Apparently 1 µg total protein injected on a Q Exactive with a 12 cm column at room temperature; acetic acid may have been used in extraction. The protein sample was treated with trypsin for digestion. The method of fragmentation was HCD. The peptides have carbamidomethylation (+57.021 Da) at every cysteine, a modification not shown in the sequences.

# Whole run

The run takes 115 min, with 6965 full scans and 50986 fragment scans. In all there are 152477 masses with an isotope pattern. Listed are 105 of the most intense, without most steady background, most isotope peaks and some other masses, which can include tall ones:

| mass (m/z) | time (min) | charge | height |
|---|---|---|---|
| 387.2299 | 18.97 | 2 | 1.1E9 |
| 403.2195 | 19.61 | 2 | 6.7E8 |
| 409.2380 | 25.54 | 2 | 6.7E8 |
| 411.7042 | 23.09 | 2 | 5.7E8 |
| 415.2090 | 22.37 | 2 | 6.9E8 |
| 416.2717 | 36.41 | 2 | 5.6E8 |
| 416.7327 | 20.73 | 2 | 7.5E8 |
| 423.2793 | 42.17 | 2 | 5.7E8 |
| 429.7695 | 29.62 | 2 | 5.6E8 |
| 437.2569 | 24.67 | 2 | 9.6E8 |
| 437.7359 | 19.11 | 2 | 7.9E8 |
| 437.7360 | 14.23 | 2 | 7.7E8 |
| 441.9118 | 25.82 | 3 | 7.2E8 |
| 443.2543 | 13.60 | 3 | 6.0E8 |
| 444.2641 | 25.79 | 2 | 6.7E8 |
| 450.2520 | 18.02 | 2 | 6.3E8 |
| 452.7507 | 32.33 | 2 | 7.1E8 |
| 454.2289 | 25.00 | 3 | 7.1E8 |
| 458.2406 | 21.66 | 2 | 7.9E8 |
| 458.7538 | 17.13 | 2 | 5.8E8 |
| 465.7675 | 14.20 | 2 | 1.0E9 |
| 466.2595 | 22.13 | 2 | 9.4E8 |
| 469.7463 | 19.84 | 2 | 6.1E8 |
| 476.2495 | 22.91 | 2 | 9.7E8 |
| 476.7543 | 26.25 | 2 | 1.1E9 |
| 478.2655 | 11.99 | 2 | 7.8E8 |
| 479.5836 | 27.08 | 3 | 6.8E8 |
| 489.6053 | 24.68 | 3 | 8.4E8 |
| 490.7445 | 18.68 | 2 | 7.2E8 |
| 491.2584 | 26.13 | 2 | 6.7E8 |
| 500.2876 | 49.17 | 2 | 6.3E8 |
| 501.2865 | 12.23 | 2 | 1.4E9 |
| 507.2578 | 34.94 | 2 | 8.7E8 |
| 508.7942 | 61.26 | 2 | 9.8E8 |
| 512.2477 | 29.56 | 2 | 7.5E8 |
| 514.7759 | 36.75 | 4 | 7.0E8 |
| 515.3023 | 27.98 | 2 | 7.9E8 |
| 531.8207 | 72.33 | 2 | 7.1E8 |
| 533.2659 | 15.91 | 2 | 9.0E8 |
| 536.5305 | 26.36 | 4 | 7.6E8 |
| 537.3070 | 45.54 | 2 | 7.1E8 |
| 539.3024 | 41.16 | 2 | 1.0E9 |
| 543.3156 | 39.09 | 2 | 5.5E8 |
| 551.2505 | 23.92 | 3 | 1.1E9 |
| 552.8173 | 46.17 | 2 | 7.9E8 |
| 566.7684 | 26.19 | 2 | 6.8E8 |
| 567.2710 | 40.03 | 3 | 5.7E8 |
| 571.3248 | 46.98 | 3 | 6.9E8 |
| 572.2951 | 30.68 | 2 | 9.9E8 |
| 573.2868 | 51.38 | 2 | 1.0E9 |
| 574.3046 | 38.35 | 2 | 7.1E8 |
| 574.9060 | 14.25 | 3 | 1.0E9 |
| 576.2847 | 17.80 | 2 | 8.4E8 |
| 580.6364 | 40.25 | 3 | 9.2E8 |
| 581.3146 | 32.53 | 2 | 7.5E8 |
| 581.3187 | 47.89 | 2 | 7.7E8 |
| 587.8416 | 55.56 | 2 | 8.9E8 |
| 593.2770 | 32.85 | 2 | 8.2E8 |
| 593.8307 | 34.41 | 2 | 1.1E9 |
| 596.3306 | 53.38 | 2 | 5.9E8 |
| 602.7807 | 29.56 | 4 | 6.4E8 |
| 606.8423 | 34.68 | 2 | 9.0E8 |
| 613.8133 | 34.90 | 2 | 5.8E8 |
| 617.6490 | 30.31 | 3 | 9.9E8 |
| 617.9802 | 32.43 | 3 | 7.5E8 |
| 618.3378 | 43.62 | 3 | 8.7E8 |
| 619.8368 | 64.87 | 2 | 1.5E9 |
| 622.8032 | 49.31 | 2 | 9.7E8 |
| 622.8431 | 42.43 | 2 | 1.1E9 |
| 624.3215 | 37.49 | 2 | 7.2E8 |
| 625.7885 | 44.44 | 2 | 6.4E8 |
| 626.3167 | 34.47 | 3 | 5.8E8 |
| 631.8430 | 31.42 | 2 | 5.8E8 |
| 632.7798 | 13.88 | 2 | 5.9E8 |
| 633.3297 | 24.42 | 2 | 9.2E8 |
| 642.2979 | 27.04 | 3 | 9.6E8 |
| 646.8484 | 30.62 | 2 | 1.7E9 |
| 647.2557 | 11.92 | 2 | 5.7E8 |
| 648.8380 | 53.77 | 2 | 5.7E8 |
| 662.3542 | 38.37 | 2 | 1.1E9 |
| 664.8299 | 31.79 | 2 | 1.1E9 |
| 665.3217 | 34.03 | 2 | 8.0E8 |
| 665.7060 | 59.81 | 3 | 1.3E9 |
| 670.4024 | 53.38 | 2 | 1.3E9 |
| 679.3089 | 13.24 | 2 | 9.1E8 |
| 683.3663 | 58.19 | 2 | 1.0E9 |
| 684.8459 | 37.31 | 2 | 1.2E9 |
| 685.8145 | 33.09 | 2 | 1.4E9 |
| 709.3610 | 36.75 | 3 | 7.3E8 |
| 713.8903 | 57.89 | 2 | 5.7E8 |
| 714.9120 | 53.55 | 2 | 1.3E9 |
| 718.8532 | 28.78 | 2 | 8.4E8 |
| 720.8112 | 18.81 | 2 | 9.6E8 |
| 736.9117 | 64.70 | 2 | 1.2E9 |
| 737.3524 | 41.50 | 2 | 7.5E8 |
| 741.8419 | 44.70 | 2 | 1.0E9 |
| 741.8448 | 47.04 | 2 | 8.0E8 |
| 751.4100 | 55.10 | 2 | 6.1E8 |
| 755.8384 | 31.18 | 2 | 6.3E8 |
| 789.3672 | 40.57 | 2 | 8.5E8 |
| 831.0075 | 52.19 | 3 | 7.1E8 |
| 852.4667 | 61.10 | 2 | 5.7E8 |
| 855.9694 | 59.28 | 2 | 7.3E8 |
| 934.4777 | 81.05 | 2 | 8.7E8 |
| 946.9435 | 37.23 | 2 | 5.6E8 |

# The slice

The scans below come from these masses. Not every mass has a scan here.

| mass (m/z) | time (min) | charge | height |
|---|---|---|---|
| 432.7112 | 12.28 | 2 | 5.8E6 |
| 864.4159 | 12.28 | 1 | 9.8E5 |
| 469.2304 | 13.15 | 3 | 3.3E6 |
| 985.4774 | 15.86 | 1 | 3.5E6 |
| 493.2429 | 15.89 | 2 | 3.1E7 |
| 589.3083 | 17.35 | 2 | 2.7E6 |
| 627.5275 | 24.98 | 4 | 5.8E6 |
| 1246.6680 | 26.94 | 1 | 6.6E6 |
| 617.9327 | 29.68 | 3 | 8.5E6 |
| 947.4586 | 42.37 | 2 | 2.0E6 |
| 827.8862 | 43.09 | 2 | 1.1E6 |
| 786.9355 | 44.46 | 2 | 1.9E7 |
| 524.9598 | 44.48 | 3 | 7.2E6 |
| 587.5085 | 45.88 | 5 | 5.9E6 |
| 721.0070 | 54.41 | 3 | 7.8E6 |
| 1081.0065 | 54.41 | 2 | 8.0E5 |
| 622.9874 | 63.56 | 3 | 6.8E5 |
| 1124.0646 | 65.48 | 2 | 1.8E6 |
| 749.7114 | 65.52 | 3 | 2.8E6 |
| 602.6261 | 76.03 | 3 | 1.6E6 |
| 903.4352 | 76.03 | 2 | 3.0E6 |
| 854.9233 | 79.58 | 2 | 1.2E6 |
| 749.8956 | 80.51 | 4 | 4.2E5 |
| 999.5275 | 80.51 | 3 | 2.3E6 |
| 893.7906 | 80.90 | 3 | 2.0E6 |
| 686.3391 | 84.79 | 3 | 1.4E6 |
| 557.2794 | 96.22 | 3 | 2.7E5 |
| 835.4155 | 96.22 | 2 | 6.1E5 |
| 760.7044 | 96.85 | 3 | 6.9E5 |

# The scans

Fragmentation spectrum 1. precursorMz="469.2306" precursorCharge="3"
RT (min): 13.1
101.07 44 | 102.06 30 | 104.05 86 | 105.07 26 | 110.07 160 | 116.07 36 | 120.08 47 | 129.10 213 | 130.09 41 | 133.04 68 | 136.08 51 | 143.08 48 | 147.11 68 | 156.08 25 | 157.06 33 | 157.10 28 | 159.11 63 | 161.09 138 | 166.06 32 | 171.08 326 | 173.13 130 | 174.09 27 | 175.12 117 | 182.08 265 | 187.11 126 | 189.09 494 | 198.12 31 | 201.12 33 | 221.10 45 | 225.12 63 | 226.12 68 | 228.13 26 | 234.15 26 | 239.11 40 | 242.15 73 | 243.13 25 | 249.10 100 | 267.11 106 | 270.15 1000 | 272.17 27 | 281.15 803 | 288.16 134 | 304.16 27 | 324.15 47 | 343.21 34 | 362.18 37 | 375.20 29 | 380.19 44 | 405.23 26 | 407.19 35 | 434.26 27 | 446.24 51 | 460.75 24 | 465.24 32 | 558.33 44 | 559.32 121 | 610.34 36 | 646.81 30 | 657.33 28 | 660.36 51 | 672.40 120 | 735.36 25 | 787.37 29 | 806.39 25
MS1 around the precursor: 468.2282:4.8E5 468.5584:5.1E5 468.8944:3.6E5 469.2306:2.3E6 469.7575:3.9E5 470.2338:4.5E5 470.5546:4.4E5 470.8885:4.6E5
Best hit: NSCIGAHTEISSK isolated at M+2, tentative
What each peak is: imm(E) = 102.06 | imm(H) = 110.07 | y1-18 = 129.10 | y1-17 = 130.09 | imm(C(cam)) = 133.04 | y1 = 147.11 | y3^2+ = 161.09 | a2 = 174.09 | y2 = 234.15 | y4 = 434.26 | y9^2+ = 465.24

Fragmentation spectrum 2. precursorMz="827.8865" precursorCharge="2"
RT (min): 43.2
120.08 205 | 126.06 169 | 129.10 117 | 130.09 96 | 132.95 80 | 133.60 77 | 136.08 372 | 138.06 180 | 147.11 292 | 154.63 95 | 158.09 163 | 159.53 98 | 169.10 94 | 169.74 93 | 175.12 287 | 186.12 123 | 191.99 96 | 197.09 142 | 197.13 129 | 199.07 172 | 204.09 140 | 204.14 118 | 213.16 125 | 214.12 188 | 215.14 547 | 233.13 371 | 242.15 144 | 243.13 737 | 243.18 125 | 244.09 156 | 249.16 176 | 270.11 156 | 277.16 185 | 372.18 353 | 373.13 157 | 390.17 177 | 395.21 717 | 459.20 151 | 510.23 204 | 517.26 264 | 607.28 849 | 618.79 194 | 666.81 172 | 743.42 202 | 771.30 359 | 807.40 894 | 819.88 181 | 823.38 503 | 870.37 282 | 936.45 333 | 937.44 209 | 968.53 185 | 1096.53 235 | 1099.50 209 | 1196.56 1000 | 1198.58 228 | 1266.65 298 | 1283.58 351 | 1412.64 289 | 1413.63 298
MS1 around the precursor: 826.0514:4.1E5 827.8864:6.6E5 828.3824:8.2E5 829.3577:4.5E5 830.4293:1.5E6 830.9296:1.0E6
Best hit: IEESPYESLPDYGR, confident
What each peak is: imm(Y) = 136.08 | y1-17 = 158.09 | y1 = 175.12 | a2 = 215.14 | b2 = 243.13 | b3 = 372.18 | internal-PYE = 390.17 | y3 = 395.21 | y4 = 510.23 | y5 = 607.28 | y7 = 807.40 | y8 = 936.45 | y9 = 1099.50 | y10 = 1196.56 | y11 = 1283.58 | y12 = 1412.64

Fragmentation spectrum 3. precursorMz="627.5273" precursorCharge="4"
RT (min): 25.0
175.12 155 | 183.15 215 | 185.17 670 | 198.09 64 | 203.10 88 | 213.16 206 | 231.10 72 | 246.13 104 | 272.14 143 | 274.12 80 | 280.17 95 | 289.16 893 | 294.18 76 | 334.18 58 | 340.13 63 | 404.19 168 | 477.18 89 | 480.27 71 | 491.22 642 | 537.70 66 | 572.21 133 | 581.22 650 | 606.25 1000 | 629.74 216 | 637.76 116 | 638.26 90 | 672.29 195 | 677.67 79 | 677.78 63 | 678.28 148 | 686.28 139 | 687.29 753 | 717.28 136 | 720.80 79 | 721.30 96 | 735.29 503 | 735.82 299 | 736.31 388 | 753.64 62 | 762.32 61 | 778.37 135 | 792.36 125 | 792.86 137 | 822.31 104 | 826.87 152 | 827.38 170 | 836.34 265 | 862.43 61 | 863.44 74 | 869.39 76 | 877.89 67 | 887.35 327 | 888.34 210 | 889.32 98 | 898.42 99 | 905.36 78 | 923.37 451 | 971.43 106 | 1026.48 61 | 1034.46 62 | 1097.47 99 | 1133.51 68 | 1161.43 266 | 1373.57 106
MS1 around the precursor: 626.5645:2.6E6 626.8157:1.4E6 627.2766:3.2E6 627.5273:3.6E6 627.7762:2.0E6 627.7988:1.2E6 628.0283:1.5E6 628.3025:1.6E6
Best hit: VISWCNHHHSDPISTEDSDNR isolated at M+1, confident
What each peak is: y1 = 175.12 | a2 = 185.17 | internal-TE-28 = 203.10 | b2 = 213.16 | internal-TE = 231.10 | internal-SW-28 = 246.13 | y2-17 = 272.14 | internal-SW = 274.12 | y2 = 289.16 | internal-HSD = 340.13 | y3 = 404.19 | internal-HHSD = 477.18 | y4 = 491.22 | y5 = 606.25 | b11^2+ = 687.29 | y6-18 = 717.28 | y6 = 735.29 | b12^2+ = 735.82 | b13^2+ = 792.36 | b13^2+ M+1 = 792.86 | b14-18^2+ = 826.87 | b14-18^2+ M+1 = 827.38 | y7 = 836.34 | b15-17^2+ = 877.89 | y8-18 = 905.36 | y8 = 923.37 | b8 = 1034.46 | y10 = 1133.51 | b11 = 1373.57

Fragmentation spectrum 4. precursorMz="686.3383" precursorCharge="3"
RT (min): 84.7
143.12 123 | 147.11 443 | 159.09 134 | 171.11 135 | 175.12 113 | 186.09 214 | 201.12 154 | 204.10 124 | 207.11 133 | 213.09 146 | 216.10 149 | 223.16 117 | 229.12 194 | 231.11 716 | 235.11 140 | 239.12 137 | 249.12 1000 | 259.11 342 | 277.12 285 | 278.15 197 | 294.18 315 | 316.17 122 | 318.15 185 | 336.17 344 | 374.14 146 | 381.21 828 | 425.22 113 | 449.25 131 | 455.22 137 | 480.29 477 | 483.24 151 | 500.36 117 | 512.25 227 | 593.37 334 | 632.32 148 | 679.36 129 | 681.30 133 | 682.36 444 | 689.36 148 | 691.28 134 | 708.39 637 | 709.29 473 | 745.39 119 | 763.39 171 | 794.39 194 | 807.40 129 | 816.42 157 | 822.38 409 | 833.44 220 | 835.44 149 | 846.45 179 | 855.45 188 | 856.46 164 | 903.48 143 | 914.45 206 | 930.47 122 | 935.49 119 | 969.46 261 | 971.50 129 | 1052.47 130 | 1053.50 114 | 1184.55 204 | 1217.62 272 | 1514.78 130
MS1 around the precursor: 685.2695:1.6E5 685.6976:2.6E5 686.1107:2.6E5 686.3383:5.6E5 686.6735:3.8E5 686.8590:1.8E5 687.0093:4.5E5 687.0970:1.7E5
Best hit: EFDPTHIFTNFDIVSFK, confident
What each peak is: y1 = 147.11 | internal-DI-28 = 201.12 | internal-SF-28 = 207.11 | internal-DP = 213.09 | internal-TN = 216.10 | internal-DI = 229.12 | internal-SF = 235.11 | internal-TH = 239.12 | a2 = 249.12 | b2-18 = 259.11 | b2 = 277.12 | y2 = 294.18 | internal-PTH-18 = 318.15 | internal-PTH = 336.17 | b3-18 = 374.14 | y3 = 381.21 | internal-PTHI = 449.25 | y4 = 480.29 | y5 = 593.37 | y6 = 708.39 | b6-18 = 709.29 | b7-18 = 822.38 | y14^2+ = 833.44 | y10 = 1217.62

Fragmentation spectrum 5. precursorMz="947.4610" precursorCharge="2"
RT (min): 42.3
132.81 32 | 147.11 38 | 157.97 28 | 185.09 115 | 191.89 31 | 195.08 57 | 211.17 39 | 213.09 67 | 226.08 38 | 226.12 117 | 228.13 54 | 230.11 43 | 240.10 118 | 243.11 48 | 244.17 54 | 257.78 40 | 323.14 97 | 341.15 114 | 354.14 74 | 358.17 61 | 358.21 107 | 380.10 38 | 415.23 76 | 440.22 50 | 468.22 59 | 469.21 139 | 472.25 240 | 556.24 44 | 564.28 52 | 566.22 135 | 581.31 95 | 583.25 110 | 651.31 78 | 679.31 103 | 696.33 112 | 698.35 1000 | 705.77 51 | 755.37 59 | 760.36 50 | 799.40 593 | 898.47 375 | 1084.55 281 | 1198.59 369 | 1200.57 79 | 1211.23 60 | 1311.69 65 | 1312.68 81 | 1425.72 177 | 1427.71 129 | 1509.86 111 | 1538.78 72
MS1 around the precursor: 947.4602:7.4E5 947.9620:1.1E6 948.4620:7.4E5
Best hit: DPQQNINWVTPEGGGGPK, confident
What each peak is: y1 = 147.11 | a2 = 185.09 | b2-18 = 195.08 | b2 = 213.09 | internal-PQ = 226.12 | internal-NI = 228.13 | internal-QN = 243.11 | y2 = 244.17 | b3-18 = 323.14 | b3 = 341.15 | y4 = 358.21 | y5 = 415.23 | internal-PQQN = 468.22 | b4 = 469.21 | y6 = 472.25 | b5-17 = 566.22 | internal-PQQNI = 581.31 | b5 = 583.25 | b6-17 = 679.31 | b6 = 696.33 | y8 = 698.35 | y9 = 799.40 | y10 = 898.47 | y11 = 1084.55 | y12 = 1198.59 | y13 = 1311.69 | y13 M+1 = 1312.68 | y14 = 1425.72

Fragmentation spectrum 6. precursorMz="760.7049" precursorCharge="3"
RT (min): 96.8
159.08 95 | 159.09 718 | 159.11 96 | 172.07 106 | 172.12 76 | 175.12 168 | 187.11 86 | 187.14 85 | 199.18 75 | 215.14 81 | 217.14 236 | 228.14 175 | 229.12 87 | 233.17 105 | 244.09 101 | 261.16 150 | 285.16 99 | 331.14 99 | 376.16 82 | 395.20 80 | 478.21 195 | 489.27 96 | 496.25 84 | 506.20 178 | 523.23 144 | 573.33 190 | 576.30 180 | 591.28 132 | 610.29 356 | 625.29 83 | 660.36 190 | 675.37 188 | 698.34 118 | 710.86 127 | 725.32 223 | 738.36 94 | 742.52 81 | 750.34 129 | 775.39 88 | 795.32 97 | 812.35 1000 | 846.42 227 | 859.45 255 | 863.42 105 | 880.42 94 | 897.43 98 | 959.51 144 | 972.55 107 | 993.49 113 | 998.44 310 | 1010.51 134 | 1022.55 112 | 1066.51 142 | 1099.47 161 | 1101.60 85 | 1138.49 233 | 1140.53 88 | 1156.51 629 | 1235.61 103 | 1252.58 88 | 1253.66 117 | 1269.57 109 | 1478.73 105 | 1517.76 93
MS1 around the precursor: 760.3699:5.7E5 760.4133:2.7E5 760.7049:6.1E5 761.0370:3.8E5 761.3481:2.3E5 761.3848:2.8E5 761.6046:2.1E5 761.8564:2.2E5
Best hit: FGGNFFINLLGTWSDNTGYR isolated at M+1, confident
What each peak is: internal-GT = 159.08 | imm(W) = 159.09 | internal-GN = 172.07 | y1 = 175.12 | internal-IN = 228.14 | b4 = 376.16 | y3 = 395.20 | y4 = 496.25 | b5-17 = 506.20 | b5 = 523.23 | y5 = 610.29 | y6 = 725.32 | y7-17 = 795.32 | y7 = 812.35 | b8 = 897.43 | b9-17 = 993.49 | y8 = 998.44 | b9 = 1010.51 | y19^2+ = 1066.51 | y9 = 1099.47 | y10-18 = 1138.49 | y10 = 1156.51 | y11-17 = 1252.58 | y11 = 1269.57 | y13-18 = 1478.73

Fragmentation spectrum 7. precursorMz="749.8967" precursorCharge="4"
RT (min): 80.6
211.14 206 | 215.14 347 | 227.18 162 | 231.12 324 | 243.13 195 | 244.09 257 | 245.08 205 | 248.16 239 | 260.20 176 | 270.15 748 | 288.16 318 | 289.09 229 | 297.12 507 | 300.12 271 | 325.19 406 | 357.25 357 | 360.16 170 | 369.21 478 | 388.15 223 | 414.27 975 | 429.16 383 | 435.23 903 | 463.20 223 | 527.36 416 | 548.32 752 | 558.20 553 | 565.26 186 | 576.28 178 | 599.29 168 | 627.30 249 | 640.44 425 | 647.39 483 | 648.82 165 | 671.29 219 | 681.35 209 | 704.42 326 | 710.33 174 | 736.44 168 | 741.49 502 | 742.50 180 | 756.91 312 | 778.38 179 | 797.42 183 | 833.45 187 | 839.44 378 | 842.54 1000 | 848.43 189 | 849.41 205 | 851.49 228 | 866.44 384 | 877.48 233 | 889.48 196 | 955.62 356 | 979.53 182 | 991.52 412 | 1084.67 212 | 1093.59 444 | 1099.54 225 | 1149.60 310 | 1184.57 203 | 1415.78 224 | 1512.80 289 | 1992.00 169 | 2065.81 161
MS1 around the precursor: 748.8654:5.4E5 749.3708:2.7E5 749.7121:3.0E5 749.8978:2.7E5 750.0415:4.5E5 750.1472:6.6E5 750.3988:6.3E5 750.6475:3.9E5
Best hit: TVSVPVQLNENAMTPSDEELTTLLGPLK, fairly confident
What each peak is: y2 = 260.20 | b3-18 = 270.15 | b3 = 288.16 | internal-PSD = 300.12 | internal-PVQ = 325.19 | y3 = 357.25 | b4-18 = 369.21 | y4 = 414.27 | internal-PSDE = 429.16 | y5 = 527.36 | internal-PSDEE = 558.20 | y6 = 640.44 | internal-PSDEEL = 671.29 | y7 = 741.49 | y14^2+ = 756.91 | y8 = 842.54 | y9 = 955.62 | y10 = 1084.67 | y13 = 1415.78 | y14 = 1512.80

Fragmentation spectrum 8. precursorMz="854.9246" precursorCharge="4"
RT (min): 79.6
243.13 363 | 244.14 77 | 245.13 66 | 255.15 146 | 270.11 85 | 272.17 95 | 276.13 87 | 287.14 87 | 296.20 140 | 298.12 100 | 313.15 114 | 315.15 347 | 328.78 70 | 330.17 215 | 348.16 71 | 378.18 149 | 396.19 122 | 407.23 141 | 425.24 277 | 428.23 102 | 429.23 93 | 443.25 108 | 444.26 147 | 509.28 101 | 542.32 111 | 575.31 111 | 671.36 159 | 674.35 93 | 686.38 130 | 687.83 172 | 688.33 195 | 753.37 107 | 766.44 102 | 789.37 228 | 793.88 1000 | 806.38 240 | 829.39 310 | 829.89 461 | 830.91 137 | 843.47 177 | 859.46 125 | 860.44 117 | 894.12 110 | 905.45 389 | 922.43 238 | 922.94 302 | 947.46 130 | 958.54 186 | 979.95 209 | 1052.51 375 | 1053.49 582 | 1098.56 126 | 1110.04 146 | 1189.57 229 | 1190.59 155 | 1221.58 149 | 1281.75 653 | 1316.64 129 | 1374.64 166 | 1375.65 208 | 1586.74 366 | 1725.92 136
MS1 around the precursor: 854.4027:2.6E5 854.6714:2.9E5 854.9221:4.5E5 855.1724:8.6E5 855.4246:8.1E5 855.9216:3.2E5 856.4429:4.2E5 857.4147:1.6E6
Best hit: EIISIEVPNTTLFDWAPDGQHFVTCTTAPR isolated at M+1, confident
What each peak is: b2 = 243.13 | y2-17 = 255.15 | y2 = 272.17 | internal-PNT = 313.15 | internal-SIE = 330.17 | b4-18 = 425.24 | b4 = 443.25 | y4 = 444.26 | internal-PNTTLF = 674.35 | y12^2+ = 687.83 | y12^2+ M+1 = 688.33 | b7-18 = 766.44 | y14^2+ = 793.88 | y7 = 806.38 | y15^2+ = 829.39 | y15^2+ M+1 = 829.89 | y8 = 905.45 | y16^2+ = 922.43 | y16^2+ M+1 = 922.94 | y17^2+ = 979.95 | y9 = 1052.51 | y18^2+ = 1053.49 | y19^2+ = 1110.04 | y10 = 1189.57 | y23^2+ = 1316.64 | y12 = 1374.64 | y12 M+1 = 1375.65 | y14 = 1586.74

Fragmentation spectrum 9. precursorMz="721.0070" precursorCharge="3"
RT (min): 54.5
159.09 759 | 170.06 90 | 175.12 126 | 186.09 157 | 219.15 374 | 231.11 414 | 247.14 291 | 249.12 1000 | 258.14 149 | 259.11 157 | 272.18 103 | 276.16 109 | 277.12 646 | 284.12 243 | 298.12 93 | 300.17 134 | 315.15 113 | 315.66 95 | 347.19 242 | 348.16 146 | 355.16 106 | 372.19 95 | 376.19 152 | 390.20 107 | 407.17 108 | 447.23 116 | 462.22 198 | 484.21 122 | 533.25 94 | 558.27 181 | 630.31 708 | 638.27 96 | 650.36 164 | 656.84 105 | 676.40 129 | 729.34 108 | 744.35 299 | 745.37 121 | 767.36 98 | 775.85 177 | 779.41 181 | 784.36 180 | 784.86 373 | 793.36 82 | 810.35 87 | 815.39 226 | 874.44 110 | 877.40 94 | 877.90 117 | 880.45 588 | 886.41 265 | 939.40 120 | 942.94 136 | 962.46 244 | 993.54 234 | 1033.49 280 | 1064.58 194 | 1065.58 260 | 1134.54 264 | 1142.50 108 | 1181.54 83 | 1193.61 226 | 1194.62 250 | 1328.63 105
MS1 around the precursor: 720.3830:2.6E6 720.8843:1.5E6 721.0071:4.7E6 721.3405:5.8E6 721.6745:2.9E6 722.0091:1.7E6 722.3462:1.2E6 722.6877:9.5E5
Best hit: EFLWQEGHTAFANPADAEK, confident
What each peak is: imm(W) = 159.09 | a2 = 249.12 | y2-18 = 258.14 | b2-18 = 259.11 | internal-LW-28 = 272.18 | y2 = 276.16 | b2 = 277.12 | internal-PAD = 284.12 | internal-LW = 300.17 | internal-WQ = 315.15 | y6^2+ = 315.66 | y3 = 347.19 | internal-PADA = 355.16 | b3-18 = 372.19 | b3 = 390.20 | y4 = 462.22 | internal-PADAE = 484.21 | y5 = 533.25 | b4-18 = 558.27 | y6 = 630.31 | y14^2+ = 729.34 | y7 = 744.35 | y15-18^2+ = 784.36 | y15-17^2+ = 784.86 | y15^2+ = 793.36 | y8 = 815.39 | y16-18^2+ = 877.40 | y16-17^2+ = 877.90 | y16^2+ = 886.41 | y17^2+ = 942.94 | y9 = 962.46 | y10 = 1033.49 | y11 = 1134.54 | b10-18 = 1181.54 | y13 = 1328.63

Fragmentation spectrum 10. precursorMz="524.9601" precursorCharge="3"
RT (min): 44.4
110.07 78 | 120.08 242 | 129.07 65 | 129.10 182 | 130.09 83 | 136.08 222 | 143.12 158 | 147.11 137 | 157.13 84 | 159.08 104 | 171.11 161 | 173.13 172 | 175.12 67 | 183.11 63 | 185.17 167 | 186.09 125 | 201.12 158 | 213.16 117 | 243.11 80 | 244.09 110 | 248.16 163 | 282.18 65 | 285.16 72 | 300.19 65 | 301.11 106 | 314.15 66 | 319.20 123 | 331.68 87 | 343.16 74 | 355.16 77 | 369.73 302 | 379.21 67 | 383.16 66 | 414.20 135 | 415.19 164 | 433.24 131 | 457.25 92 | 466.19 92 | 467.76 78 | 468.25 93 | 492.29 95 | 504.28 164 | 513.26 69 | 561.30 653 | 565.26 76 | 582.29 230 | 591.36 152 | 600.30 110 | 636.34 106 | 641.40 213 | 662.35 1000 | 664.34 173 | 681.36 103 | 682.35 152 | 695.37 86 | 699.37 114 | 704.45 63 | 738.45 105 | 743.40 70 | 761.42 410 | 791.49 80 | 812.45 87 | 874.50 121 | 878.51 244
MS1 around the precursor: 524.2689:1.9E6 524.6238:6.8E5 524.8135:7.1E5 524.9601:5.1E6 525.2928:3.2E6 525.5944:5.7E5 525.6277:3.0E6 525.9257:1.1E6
Best hit: LGNEVSVLVTGANATK, confident
What each peak is: internal-GA = 129.07 | y1-18 = 129.10 | y1-17 = 130.09 | a2 = 143.12 | y1 = 147.11 | internal-TG = 159.08 | b2 = 171.11 | internal-VT-28 = 173.13 | internal-VT-18 = 183.11 | internal-VL-28 = 185.17 | internal-AN = 186.09 | internal-VT = 201.12 | internal-VL = 213.16 | internal-GAN = 243.11 | internal-NE = 244.09 | y2 = 248.16 | internal-SVL-18 = 282.18 | b3 = 285.16 | internal-SVL = 300.19 | internal-GNE = 301.11 | internal-GANA = 314.15 | y3 = 319.20 | y7^2+ = 331.68 | internal-NEV = 343.16 | b4 = 414.20 | y4 = 433.24 | y5 = 504.28 | b5 = 513.26 | y6 = 561.30 | b6-18 = 582.29 | b6 = 600.30 | y7 = 662.35 | b7-18 = 681.36 | b7-17 = 682.35 | b7 = 699.37 | y8-18 = 743.40 | y8 = 761.42 | b8 = 812.45 | y9 = 874.50

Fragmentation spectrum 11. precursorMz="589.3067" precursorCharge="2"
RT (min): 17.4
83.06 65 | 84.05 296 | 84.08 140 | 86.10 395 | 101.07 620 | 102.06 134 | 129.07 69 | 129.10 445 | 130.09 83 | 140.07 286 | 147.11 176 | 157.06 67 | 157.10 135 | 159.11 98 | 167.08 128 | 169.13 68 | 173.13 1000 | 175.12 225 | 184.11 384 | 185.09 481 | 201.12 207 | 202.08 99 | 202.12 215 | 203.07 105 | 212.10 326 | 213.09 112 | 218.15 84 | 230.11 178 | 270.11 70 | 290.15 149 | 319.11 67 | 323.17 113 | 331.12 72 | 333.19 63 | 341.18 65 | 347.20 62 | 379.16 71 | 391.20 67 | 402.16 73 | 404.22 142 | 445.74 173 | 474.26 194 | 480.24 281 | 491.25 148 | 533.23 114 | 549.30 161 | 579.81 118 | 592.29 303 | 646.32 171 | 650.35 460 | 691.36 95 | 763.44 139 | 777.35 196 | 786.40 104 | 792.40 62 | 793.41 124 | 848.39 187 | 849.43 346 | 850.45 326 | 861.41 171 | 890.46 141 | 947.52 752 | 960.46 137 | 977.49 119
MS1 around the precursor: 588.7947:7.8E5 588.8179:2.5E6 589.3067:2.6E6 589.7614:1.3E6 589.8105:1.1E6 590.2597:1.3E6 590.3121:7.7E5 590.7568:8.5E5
Best hit: SIQGTVTSGAEK, confident
What each peak is: imm(E-18) = 84.05 | imm(K-17) = 84.08 | imm(L/I) = 86.10 | imm(Q) = 101.07 | imm(E) = 102.06 | y1-18 = 129.10 | y1-17 = 130.09 | y1 = 147.11 | a2 = 173.13 | b2 = 201.12 | y3 = 347.20 | y4 = 404.22 | y10-18^2+ = 480.24 | y5 = 491.25 | y6 = 592.29 | y7 = 691.36 | y8 = 792.40 | y9 = 849.43 | y10-17 = 960.46 | y10 = 977.49

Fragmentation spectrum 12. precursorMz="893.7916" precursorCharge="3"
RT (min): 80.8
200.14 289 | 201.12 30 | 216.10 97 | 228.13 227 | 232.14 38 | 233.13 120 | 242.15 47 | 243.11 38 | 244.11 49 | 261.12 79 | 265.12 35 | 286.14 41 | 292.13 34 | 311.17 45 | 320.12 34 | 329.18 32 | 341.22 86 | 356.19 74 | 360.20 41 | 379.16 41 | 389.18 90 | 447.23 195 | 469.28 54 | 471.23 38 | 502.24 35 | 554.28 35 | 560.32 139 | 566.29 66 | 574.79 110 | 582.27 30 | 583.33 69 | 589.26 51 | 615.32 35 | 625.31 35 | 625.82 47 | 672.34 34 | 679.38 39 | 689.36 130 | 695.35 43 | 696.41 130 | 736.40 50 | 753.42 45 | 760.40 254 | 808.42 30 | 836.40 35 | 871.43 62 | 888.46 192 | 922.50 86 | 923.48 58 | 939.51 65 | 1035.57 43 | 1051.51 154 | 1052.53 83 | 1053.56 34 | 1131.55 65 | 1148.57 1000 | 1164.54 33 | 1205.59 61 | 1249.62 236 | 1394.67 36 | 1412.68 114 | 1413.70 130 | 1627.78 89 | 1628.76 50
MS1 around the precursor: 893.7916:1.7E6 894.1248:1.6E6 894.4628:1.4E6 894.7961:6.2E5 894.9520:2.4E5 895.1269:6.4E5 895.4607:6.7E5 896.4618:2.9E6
Best hit: NILQNIGWISQYTPYQAEISQGR, confident
What each peak is: a2 = 200.14 | internal-IS = 201.12 | internal-SQ = 216.10 | b2 = 228.13 | y2 = 232.14 | internal-PY-28 = 233.13 | internal-LQ = 242.15 | internal-QN = 243.11 | internal-GW = 244.11 | internal-PY = 261.12 | internal-YT = 265.12 | internal-QY = 292.13 | internal-ISQ-18 = 311.17 | internal-ISQ = 329.18 | b3 = 341.22 | internal-LQN = 356.19 | y3 = 360.20 | internal-SQY = 379.16 | internal-PYQ = 389.18 | y4 = 447.23 | b4 = 469.28 | internal-NIGW = 471.23 | y5 = 560.32 | b5-17 = 566.29 | y10^2+ = 574.79 | b5 = 583.33 | internal-PYQAE = 589.26 | y11^2+ = 625.31 | y11^2+ M+1 = 625.82 | b6-17 = 679.38 | y6 = 689.36 | b6 = 696.41 | b7-17 = 736.40 | b7 = 753.42 | y7 = 760.40 | y8-17 = 871.43 | y8 = 888.46 | b8 = 939.51 | b9-17 = 1035.57 | y9 = 1051.51 | y10-17 = 1131.55 | y10 = 1148.57 | y11 = 1249.62 | y12-18 = 1394.67 | y12 = 1412.68 | y12 M+1 = 1413.70 | y14 = 1627.78

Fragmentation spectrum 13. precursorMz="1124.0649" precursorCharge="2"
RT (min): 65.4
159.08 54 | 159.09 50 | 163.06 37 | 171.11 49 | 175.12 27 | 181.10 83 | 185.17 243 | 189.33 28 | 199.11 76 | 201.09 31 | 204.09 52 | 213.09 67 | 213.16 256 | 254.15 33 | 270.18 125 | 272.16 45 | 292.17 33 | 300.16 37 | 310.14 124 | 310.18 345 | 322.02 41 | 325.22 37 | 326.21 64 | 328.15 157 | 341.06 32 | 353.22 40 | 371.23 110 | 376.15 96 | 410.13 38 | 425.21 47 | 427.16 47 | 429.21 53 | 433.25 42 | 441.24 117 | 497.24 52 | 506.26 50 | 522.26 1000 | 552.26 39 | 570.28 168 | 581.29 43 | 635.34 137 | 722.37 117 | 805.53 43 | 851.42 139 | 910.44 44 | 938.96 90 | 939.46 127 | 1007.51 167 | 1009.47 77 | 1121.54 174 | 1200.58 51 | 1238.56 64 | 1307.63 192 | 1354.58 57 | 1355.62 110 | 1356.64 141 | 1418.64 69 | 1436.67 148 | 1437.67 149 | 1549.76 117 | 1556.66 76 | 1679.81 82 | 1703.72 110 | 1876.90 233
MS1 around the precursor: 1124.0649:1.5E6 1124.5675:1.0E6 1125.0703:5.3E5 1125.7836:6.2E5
Best hit: VLGTPTELEWNGVESLPDYK, confident
What each peak is: internal-GT = 159.08 | imm(W) = 159.09 | internal-LG = 171.11 | internal-TP-18 = 181.10 | a2 = 185.17 | internal-TP = 199.11 | internal-PD = 213.09 | b2 = 213.16 | b3 = 270.18 | internal-LGT = 272.16 | y2-18 = 292.17 | internal-PTE-18 = 310.14 | y2 = 310.18 | internal-PTE = 328.15 | b4-18 = 353.22 | b4 = 371.23 | internal-PDY = 376.15 | y3 = 425.21 | internal-PTEL = 441.24 | y4 = 522.26 | internal-PTELE = 570.28 | y5 = 635.34 | y6 = 722.37 | y7 = 851.42 | y16^2+ = 938.96 | y16^2+ M+1 = 939.46 | y9 = 1007.51 | y18-17^2+ = 1009.47 | y10 = 1121.54 | y11 = 1307.63 | y12 = 1436.67 | y12 M+1 = 1437.67 | y13 = 1549.76 | y16 = 1876.90

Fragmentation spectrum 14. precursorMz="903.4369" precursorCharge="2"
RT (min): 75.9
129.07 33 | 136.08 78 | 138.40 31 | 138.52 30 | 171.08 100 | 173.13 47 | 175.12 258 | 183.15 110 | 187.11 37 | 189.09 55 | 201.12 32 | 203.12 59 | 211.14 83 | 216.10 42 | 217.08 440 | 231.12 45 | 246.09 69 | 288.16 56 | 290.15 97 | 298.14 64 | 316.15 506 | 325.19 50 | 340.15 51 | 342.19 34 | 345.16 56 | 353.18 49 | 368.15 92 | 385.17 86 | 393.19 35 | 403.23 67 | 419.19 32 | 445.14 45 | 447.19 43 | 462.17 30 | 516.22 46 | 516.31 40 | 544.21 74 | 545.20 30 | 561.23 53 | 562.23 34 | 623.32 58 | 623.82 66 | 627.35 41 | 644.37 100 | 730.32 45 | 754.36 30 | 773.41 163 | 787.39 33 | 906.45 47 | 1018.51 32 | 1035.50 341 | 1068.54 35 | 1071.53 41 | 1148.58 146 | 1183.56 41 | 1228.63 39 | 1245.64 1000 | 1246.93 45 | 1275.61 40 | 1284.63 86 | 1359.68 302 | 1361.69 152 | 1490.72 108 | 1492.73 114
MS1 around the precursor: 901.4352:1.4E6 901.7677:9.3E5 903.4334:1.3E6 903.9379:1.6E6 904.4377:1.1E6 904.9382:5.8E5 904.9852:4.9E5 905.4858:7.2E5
Best hit: TDVMNPLMMEQLLDR, confident
What each peak is: y1 = 175.12 | internal-PL-28 = 183.15 | a2 = 189.09 | internal-VM-28 = 203.12 | internal-PL = 211.14 | b2 = 217.08 | internal-VM = 231.12 | internal-MN = 246.09 | a3 = 288.16 | y2 = 290.15 | b3-18 = 298.14 | b3 = 316.15 | internal-NPL = 325.19 | internal-PLM = 342.19 | internal-VMN = 345.16 | y3 = 403.23 | a4 = 419.19 | b4 = 447.19 | y4 = 516.31 | b5-17 = 544.21 | b5 = 561.23 | y10^2+ = 623.32 | y10^2+ M+1 = 623.82 | y5-17 = 627.35 | y5 = 644.37 | internal-PLMMEQ = 730.32 | y6 = 773.41 | y8 = 1035.50 | y9 = 1148.58 | y10 = 1245.64 | y11 = 1359.68 | y12 = 1490.72

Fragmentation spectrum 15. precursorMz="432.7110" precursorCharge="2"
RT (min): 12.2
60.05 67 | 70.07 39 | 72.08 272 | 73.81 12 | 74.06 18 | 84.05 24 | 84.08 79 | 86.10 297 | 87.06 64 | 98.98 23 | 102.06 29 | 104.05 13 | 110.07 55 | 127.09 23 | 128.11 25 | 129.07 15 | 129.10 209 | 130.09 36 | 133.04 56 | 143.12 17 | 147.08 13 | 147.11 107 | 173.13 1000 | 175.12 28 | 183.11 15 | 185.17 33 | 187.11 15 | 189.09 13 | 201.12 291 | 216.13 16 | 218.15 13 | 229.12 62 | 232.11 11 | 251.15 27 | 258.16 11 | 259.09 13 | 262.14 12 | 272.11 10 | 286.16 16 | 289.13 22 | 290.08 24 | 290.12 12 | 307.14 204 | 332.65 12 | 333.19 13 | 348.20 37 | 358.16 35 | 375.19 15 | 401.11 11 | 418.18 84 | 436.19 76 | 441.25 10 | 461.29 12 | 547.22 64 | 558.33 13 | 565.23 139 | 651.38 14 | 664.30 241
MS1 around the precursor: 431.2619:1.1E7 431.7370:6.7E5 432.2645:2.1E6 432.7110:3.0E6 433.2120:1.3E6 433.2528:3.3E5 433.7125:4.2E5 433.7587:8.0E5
Best hit: SLVEECK, confident
What each peak is: a1 = 60.05 | imm(V) = 72.08 | imm(E-18) = 84.05 | imm(K-17) = 84.08 | imm(L/I) = 86.10 | imm(E) = 102.06 | y1-18 = 129.10 | y1-17 = 130.09 | imm(C(cam)) = 133.04 | y1 = 147.11 | a2 = 173.13 | b2-18 = 183.11 | b2 = 201.12 | internal-VE = 229.12 | internal-EE = 259.09 | y2-18 = 289.13 | internal-EC = 290.08 | y2-17 = 290.12 | y2 = 307.14 | y5^2+ = 332.65 | internal-VEE = 358.16 | y3-18 = 418.18 | y3 = 436.19 | y4-18 = 547.22 | y4 = 565.23 | y5 = 664.30

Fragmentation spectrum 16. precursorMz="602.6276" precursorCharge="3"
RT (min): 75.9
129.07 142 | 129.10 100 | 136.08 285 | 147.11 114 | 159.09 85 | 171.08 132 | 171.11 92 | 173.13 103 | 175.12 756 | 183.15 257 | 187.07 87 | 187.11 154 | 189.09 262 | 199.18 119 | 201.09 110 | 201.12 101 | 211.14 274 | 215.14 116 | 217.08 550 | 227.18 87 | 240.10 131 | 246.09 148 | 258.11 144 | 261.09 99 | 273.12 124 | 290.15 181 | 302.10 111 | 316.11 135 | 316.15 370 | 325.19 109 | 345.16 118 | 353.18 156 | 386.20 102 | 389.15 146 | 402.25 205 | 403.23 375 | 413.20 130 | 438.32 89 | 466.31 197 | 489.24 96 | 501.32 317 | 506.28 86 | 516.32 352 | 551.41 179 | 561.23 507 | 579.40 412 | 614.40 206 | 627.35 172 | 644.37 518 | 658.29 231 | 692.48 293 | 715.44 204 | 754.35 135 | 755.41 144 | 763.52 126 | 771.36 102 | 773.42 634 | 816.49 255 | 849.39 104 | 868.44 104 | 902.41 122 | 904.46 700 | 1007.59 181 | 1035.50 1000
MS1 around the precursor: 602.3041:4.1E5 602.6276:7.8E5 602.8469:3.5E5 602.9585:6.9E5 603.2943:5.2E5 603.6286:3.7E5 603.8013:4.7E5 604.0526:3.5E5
Same neutral mass as scan 14, in a different charge state and at about the same time. Shared peaks include scan 14's b5, y1, y2, y3, y4, y5, y6 and y8.
Best hit: TDVMNPLMMEQLLDR, confident
What each peak is: y1 = 175.12 | internal-PL-28 = 183.15 | a2 = 189.09 | internal-LL-28 = 199.18 | internal-PL = 211.14 | b2 = 217.08 | internal-LL = 227.18 | internal-EQ-18 = 240.10 | internal-MN = 246.09 | internal-EQ = 258.11 | internal-ME = 261.09 | y2-17 = 273.12 | y2 = 290.15 | b3 = 316.15 | internal-NPL = 325.19 | internal-VMN = 345.16 | y3-17 = 386.20 | internal-MEQ = 389.15 | y3 = 403.23 | y4 = 516.32 | b5 = 561.23 | y5-17 = 627.35 | y5 = 644.37 | b6 = 658.29 | b7-17 = 754.35 | y6-18 = 755.41 | y6 = 773.42 | b8 = 902.41 | y7 = 904.46 | y8 = 1035.50

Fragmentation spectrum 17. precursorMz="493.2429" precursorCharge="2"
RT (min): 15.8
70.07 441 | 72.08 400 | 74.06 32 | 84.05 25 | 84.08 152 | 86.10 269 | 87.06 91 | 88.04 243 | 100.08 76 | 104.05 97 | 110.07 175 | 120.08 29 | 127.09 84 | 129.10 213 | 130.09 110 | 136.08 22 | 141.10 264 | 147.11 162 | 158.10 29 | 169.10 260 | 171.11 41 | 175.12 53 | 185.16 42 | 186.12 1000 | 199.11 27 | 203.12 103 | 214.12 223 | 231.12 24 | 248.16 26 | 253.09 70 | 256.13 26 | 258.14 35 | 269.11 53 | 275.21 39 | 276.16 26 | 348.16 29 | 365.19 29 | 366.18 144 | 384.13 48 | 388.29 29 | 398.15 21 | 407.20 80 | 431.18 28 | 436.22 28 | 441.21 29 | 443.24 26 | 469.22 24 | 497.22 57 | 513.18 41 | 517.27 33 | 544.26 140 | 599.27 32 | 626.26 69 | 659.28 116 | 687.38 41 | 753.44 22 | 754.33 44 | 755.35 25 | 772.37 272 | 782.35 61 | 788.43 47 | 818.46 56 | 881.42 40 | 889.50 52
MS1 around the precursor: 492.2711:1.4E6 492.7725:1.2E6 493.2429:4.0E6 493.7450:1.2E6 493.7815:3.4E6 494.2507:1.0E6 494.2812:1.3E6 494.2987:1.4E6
Best hit: NVIDHMEK, confident
What each peak is: imm(V) = 72.08 | imm(E-18) = 84.05 | imm(K-17) = 84.08 | imm(L/I) = 86.10 | a1 = 87.06 | imm(D) = 88.04 | imm(M) = 104.05 | imm(H) = 110.07 | y1-18 = 129.10 | y1-17 = 130.09 | y1 = 147.11 | a2 = 186.12 | b2 = 214.12 | internal-DH = 253.09 | y2-18 = 258.14 | internal-HM = 269.11 | y2 = 276.16 | internal-IDH = 366.18 | internal-DHM = 384.13 | internal-HME = 398.15 | y3 = 407.20 | y7^2+ = 436.22 | internal-IDHM = 497.22 | internal-DHME = 513.18 | y4 = 544.26 | y5 = 659.28 | y6 = 772.37

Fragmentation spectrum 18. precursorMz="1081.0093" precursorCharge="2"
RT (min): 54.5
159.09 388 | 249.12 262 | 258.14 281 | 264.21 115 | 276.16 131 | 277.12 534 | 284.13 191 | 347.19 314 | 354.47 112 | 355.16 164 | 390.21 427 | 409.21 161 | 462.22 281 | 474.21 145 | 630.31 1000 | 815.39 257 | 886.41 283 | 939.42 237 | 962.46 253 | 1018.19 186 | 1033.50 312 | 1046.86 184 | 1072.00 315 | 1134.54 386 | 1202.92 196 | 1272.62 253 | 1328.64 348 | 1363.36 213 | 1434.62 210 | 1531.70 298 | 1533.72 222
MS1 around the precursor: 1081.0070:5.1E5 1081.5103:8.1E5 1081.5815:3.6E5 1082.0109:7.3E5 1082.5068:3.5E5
The same neutral mass as scan 9, in a different charge state and at about the same time. The peaks in common include that scan's y4, y6, y8, y9, y10, y11, y13 and y16^2+.
Best hit: EFLWQEGHTAFANPADAEK, confident
What each peak is: imm(W) = 159.09 | a2 = 249.12 | y2-18 = 258.14 | y2 = 276.16 | b2 = 277.12 | internal-PAD = 284.13 | y3 = 347.19 | internal-PADA = 355.16 | b3 = 390.21 | y4 = 462.22 | y6 = 630.31 | y8 = 815.39 | y16^2+ = 886.41 | y9 = 962.46 | y10 = 1033.50 | prec-18^2+ = 1072.00 | y11 = 1134.54 | y13 = 1328.64 | b13 = 1531.70

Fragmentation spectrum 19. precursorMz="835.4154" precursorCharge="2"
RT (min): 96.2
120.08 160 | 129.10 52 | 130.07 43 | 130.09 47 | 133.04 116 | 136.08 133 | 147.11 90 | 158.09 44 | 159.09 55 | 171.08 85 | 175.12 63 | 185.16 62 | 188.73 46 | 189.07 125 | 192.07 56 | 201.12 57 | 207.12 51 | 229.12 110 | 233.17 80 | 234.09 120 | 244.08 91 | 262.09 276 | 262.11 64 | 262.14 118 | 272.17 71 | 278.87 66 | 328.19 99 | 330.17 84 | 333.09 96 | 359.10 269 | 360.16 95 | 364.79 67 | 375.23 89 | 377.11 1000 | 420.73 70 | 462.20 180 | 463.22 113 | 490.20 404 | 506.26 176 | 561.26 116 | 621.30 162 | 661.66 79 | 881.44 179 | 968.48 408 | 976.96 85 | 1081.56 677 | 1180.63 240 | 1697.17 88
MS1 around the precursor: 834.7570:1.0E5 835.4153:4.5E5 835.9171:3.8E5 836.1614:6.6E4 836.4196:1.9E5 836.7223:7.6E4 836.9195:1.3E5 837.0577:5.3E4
Best hit: CTDLVISFIDMLDK, confident
What each peak is: imm(F) = 120.08 | y1-18 = 129.10 | y1-17 = 130.09 | a1 = 133.04 | y1 = 147.11 | internal-IS = 201.12 | internal-DL = 229.12 | a2 = 234.09 | b2-18 = 244.08 | b2 = 262.09 | y2 = 262.14 | internal-DLV = 328.19 | internal-TDL = 330.17 | b3-18 = 359.10 | internal-IDM = 360.16 | y3 = 375.23 | b3 = 377.11 | a4 = 462.20 | b4 = 490.20 | y4 = 506.26 | y5 = 621.30 | y7 = 881.44 | y8 = 968.48 | y9 = 1081.56 | y10 = 1180.63

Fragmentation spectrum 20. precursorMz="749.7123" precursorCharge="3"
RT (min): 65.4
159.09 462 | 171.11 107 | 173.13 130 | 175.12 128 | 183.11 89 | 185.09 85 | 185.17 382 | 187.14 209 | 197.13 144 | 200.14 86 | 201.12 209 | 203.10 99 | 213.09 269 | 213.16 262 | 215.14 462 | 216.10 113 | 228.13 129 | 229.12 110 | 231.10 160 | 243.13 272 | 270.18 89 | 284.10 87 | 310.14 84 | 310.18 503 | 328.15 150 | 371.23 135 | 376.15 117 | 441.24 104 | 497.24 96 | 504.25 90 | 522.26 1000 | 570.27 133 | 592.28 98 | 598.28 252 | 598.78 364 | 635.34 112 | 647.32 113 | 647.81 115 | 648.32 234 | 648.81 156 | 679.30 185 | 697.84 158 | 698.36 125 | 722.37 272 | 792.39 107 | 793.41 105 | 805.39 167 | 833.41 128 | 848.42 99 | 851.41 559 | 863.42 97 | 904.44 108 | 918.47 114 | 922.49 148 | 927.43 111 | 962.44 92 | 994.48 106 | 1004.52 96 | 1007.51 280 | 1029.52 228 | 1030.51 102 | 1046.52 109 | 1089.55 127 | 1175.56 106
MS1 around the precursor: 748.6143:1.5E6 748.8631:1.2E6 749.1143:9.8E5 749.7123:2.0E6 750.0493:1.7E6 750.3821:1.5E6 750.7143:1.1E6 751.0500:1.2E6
The same neutral mass as scan 13, at another charge and at about the same time. The peaks in common include scan 13's b3, b4, y2, y4, y5, y6, y7 and y9.
Best hit: VLGTPTELEWNGVESLPDYK, confident
What each peak is: imm(W) = 159.09 | a2 = 185.17 | b2 = 213.16 | b3 = 270.18 | internal-PTE-18 = 310.14 | y2 = 310.18 | internal-PTE = 328.15 | b4 = 371.23 | internal-PDY = 376.15 | internal-PTEL = 441.24 | y9^2+ = 504.25 | y4 = 522.26 | internal-PTELE = 570.27 | y5 = 635.34 | y6 = 722.37 | y7-18 = 833.41 | y7 = 851.41 | b9-18 = 922.49 | y9 = 1007.51

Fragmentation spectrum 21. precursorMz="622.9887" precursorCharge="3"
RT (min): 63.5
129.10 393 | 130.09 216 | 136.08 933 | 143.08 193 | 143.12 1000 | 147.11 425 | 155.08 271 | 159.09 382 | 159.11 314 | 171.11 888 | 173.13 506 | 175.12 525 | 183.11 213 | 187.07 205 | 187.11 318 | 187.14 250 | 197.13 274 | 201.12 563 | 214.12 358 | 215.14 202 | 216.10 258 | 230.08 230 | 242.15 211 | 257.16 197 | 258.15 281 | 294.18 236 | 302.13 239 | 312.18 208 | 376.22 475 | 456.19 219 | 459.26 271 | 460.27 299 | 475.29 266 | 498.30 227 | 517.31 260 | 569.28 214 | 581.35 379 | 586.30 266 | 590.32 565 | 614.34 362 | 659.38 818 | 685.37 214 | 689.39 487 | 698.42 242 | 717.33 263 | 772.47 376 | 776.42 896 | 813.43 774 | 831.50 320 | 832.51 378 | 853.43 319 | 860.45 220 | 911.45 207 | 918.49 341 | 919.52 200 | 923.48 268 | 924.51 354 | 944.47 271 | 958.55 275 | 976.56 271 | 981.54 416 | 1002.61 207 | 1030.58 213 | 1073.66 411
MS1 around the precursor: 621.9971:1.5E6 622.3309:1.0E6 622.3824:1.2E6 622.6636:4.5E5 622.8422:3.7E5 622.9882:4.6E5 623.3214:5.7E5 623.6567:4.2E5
Best hit: SIFHTLNMFSVDVTQK, confident
What each peak is: y1-18 = 129.10 | y1-17 = 130.09 | y1 = 147.11 | a2 = 173.13 | b2-18 = 183.11 | b2 = 201.12 | y2-18 = 257.16 | y2-17 = 258.15 | internal-SVD = 302.13 | y3 = 376.22 | y4 = 475.29 | b5 = 586.30 | y5 = 590.32 | y6 = 689.39 | y7 = 776.42 | b7 = 813.43 | y8 = 923.48 | b8 = 944.47

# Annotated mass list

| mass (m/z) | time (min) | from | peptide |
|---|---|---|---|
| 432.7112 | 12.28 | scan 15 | SLVEECK |
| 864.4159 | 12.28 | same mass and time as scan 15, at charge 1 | SLVEECK |
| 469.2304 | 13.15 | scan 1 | NSCIGAHTEISSK isolated at M+2 (only a guess) |
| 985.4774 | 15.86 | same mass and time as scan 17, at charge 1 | NVIDHMEK |
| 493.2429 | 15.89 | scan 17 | NVIDHMEK |
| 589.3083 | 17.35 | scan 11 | SIQGTVTSGAEK |
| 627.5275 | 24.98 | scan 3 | VISWCNHHHSDPISTEDSDNR isolated at M+1 |
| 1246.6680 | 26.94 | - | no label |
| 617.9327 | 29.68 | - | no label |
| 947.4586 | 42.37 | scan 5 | DPQQNINWVTPEGGGGPK |
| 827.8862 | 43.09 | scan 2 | IEESPYESLPDYGR |
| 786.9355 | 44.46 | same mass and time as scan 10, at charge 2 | LGNEVSVLVTGANATK |
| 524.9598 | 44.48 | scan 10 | LGNEVSVLVTGANATK |
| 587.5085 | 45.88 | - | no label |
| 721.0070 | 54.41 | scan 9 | EFLWQEGHTAFANPADAEK |
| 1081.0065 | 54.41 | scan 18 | EFLWQEGHTAFANPADAEK |
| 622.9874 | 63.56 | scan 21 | SIFHTLNMFSVDVTQK |
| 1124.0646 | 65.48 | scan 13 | VLGTPTELEWNGVESLPDYK |
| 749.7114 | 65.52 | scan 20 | VLGTPTELEWNGVESLPDYK |
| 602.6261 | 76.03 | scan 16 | TDVMNPLMMEQLLDR |
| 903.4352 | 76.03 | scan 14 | TDVMNPLMMEQLLDR |
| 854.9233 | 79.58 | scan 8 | EIISIEVPNTTLFDWAPDGQHFVTCTTAPR isolated at M+1 |
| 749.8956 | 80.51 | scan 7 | TVSVPVQLNENAMTPSDEELTTLLGPLK |
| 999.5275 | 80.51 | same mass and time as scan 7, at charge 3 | TVSVPVQLNENAMTPSDEELTTLLGPLK |
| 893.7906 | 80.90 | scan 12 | NILQNIGWISQYTPYQAEISQGR |
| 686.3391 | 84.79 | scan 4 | EFDPTHIFTNFDIVSFK |
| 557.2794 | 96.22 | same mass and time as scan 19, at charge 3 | CTDLVISFIDMLDK |
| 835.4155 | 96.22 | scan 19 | CTDLVISFIDMLDK |
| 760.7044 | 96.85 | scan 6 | FGGNFFINLLGTWSDNTGYR isolated at M+1 |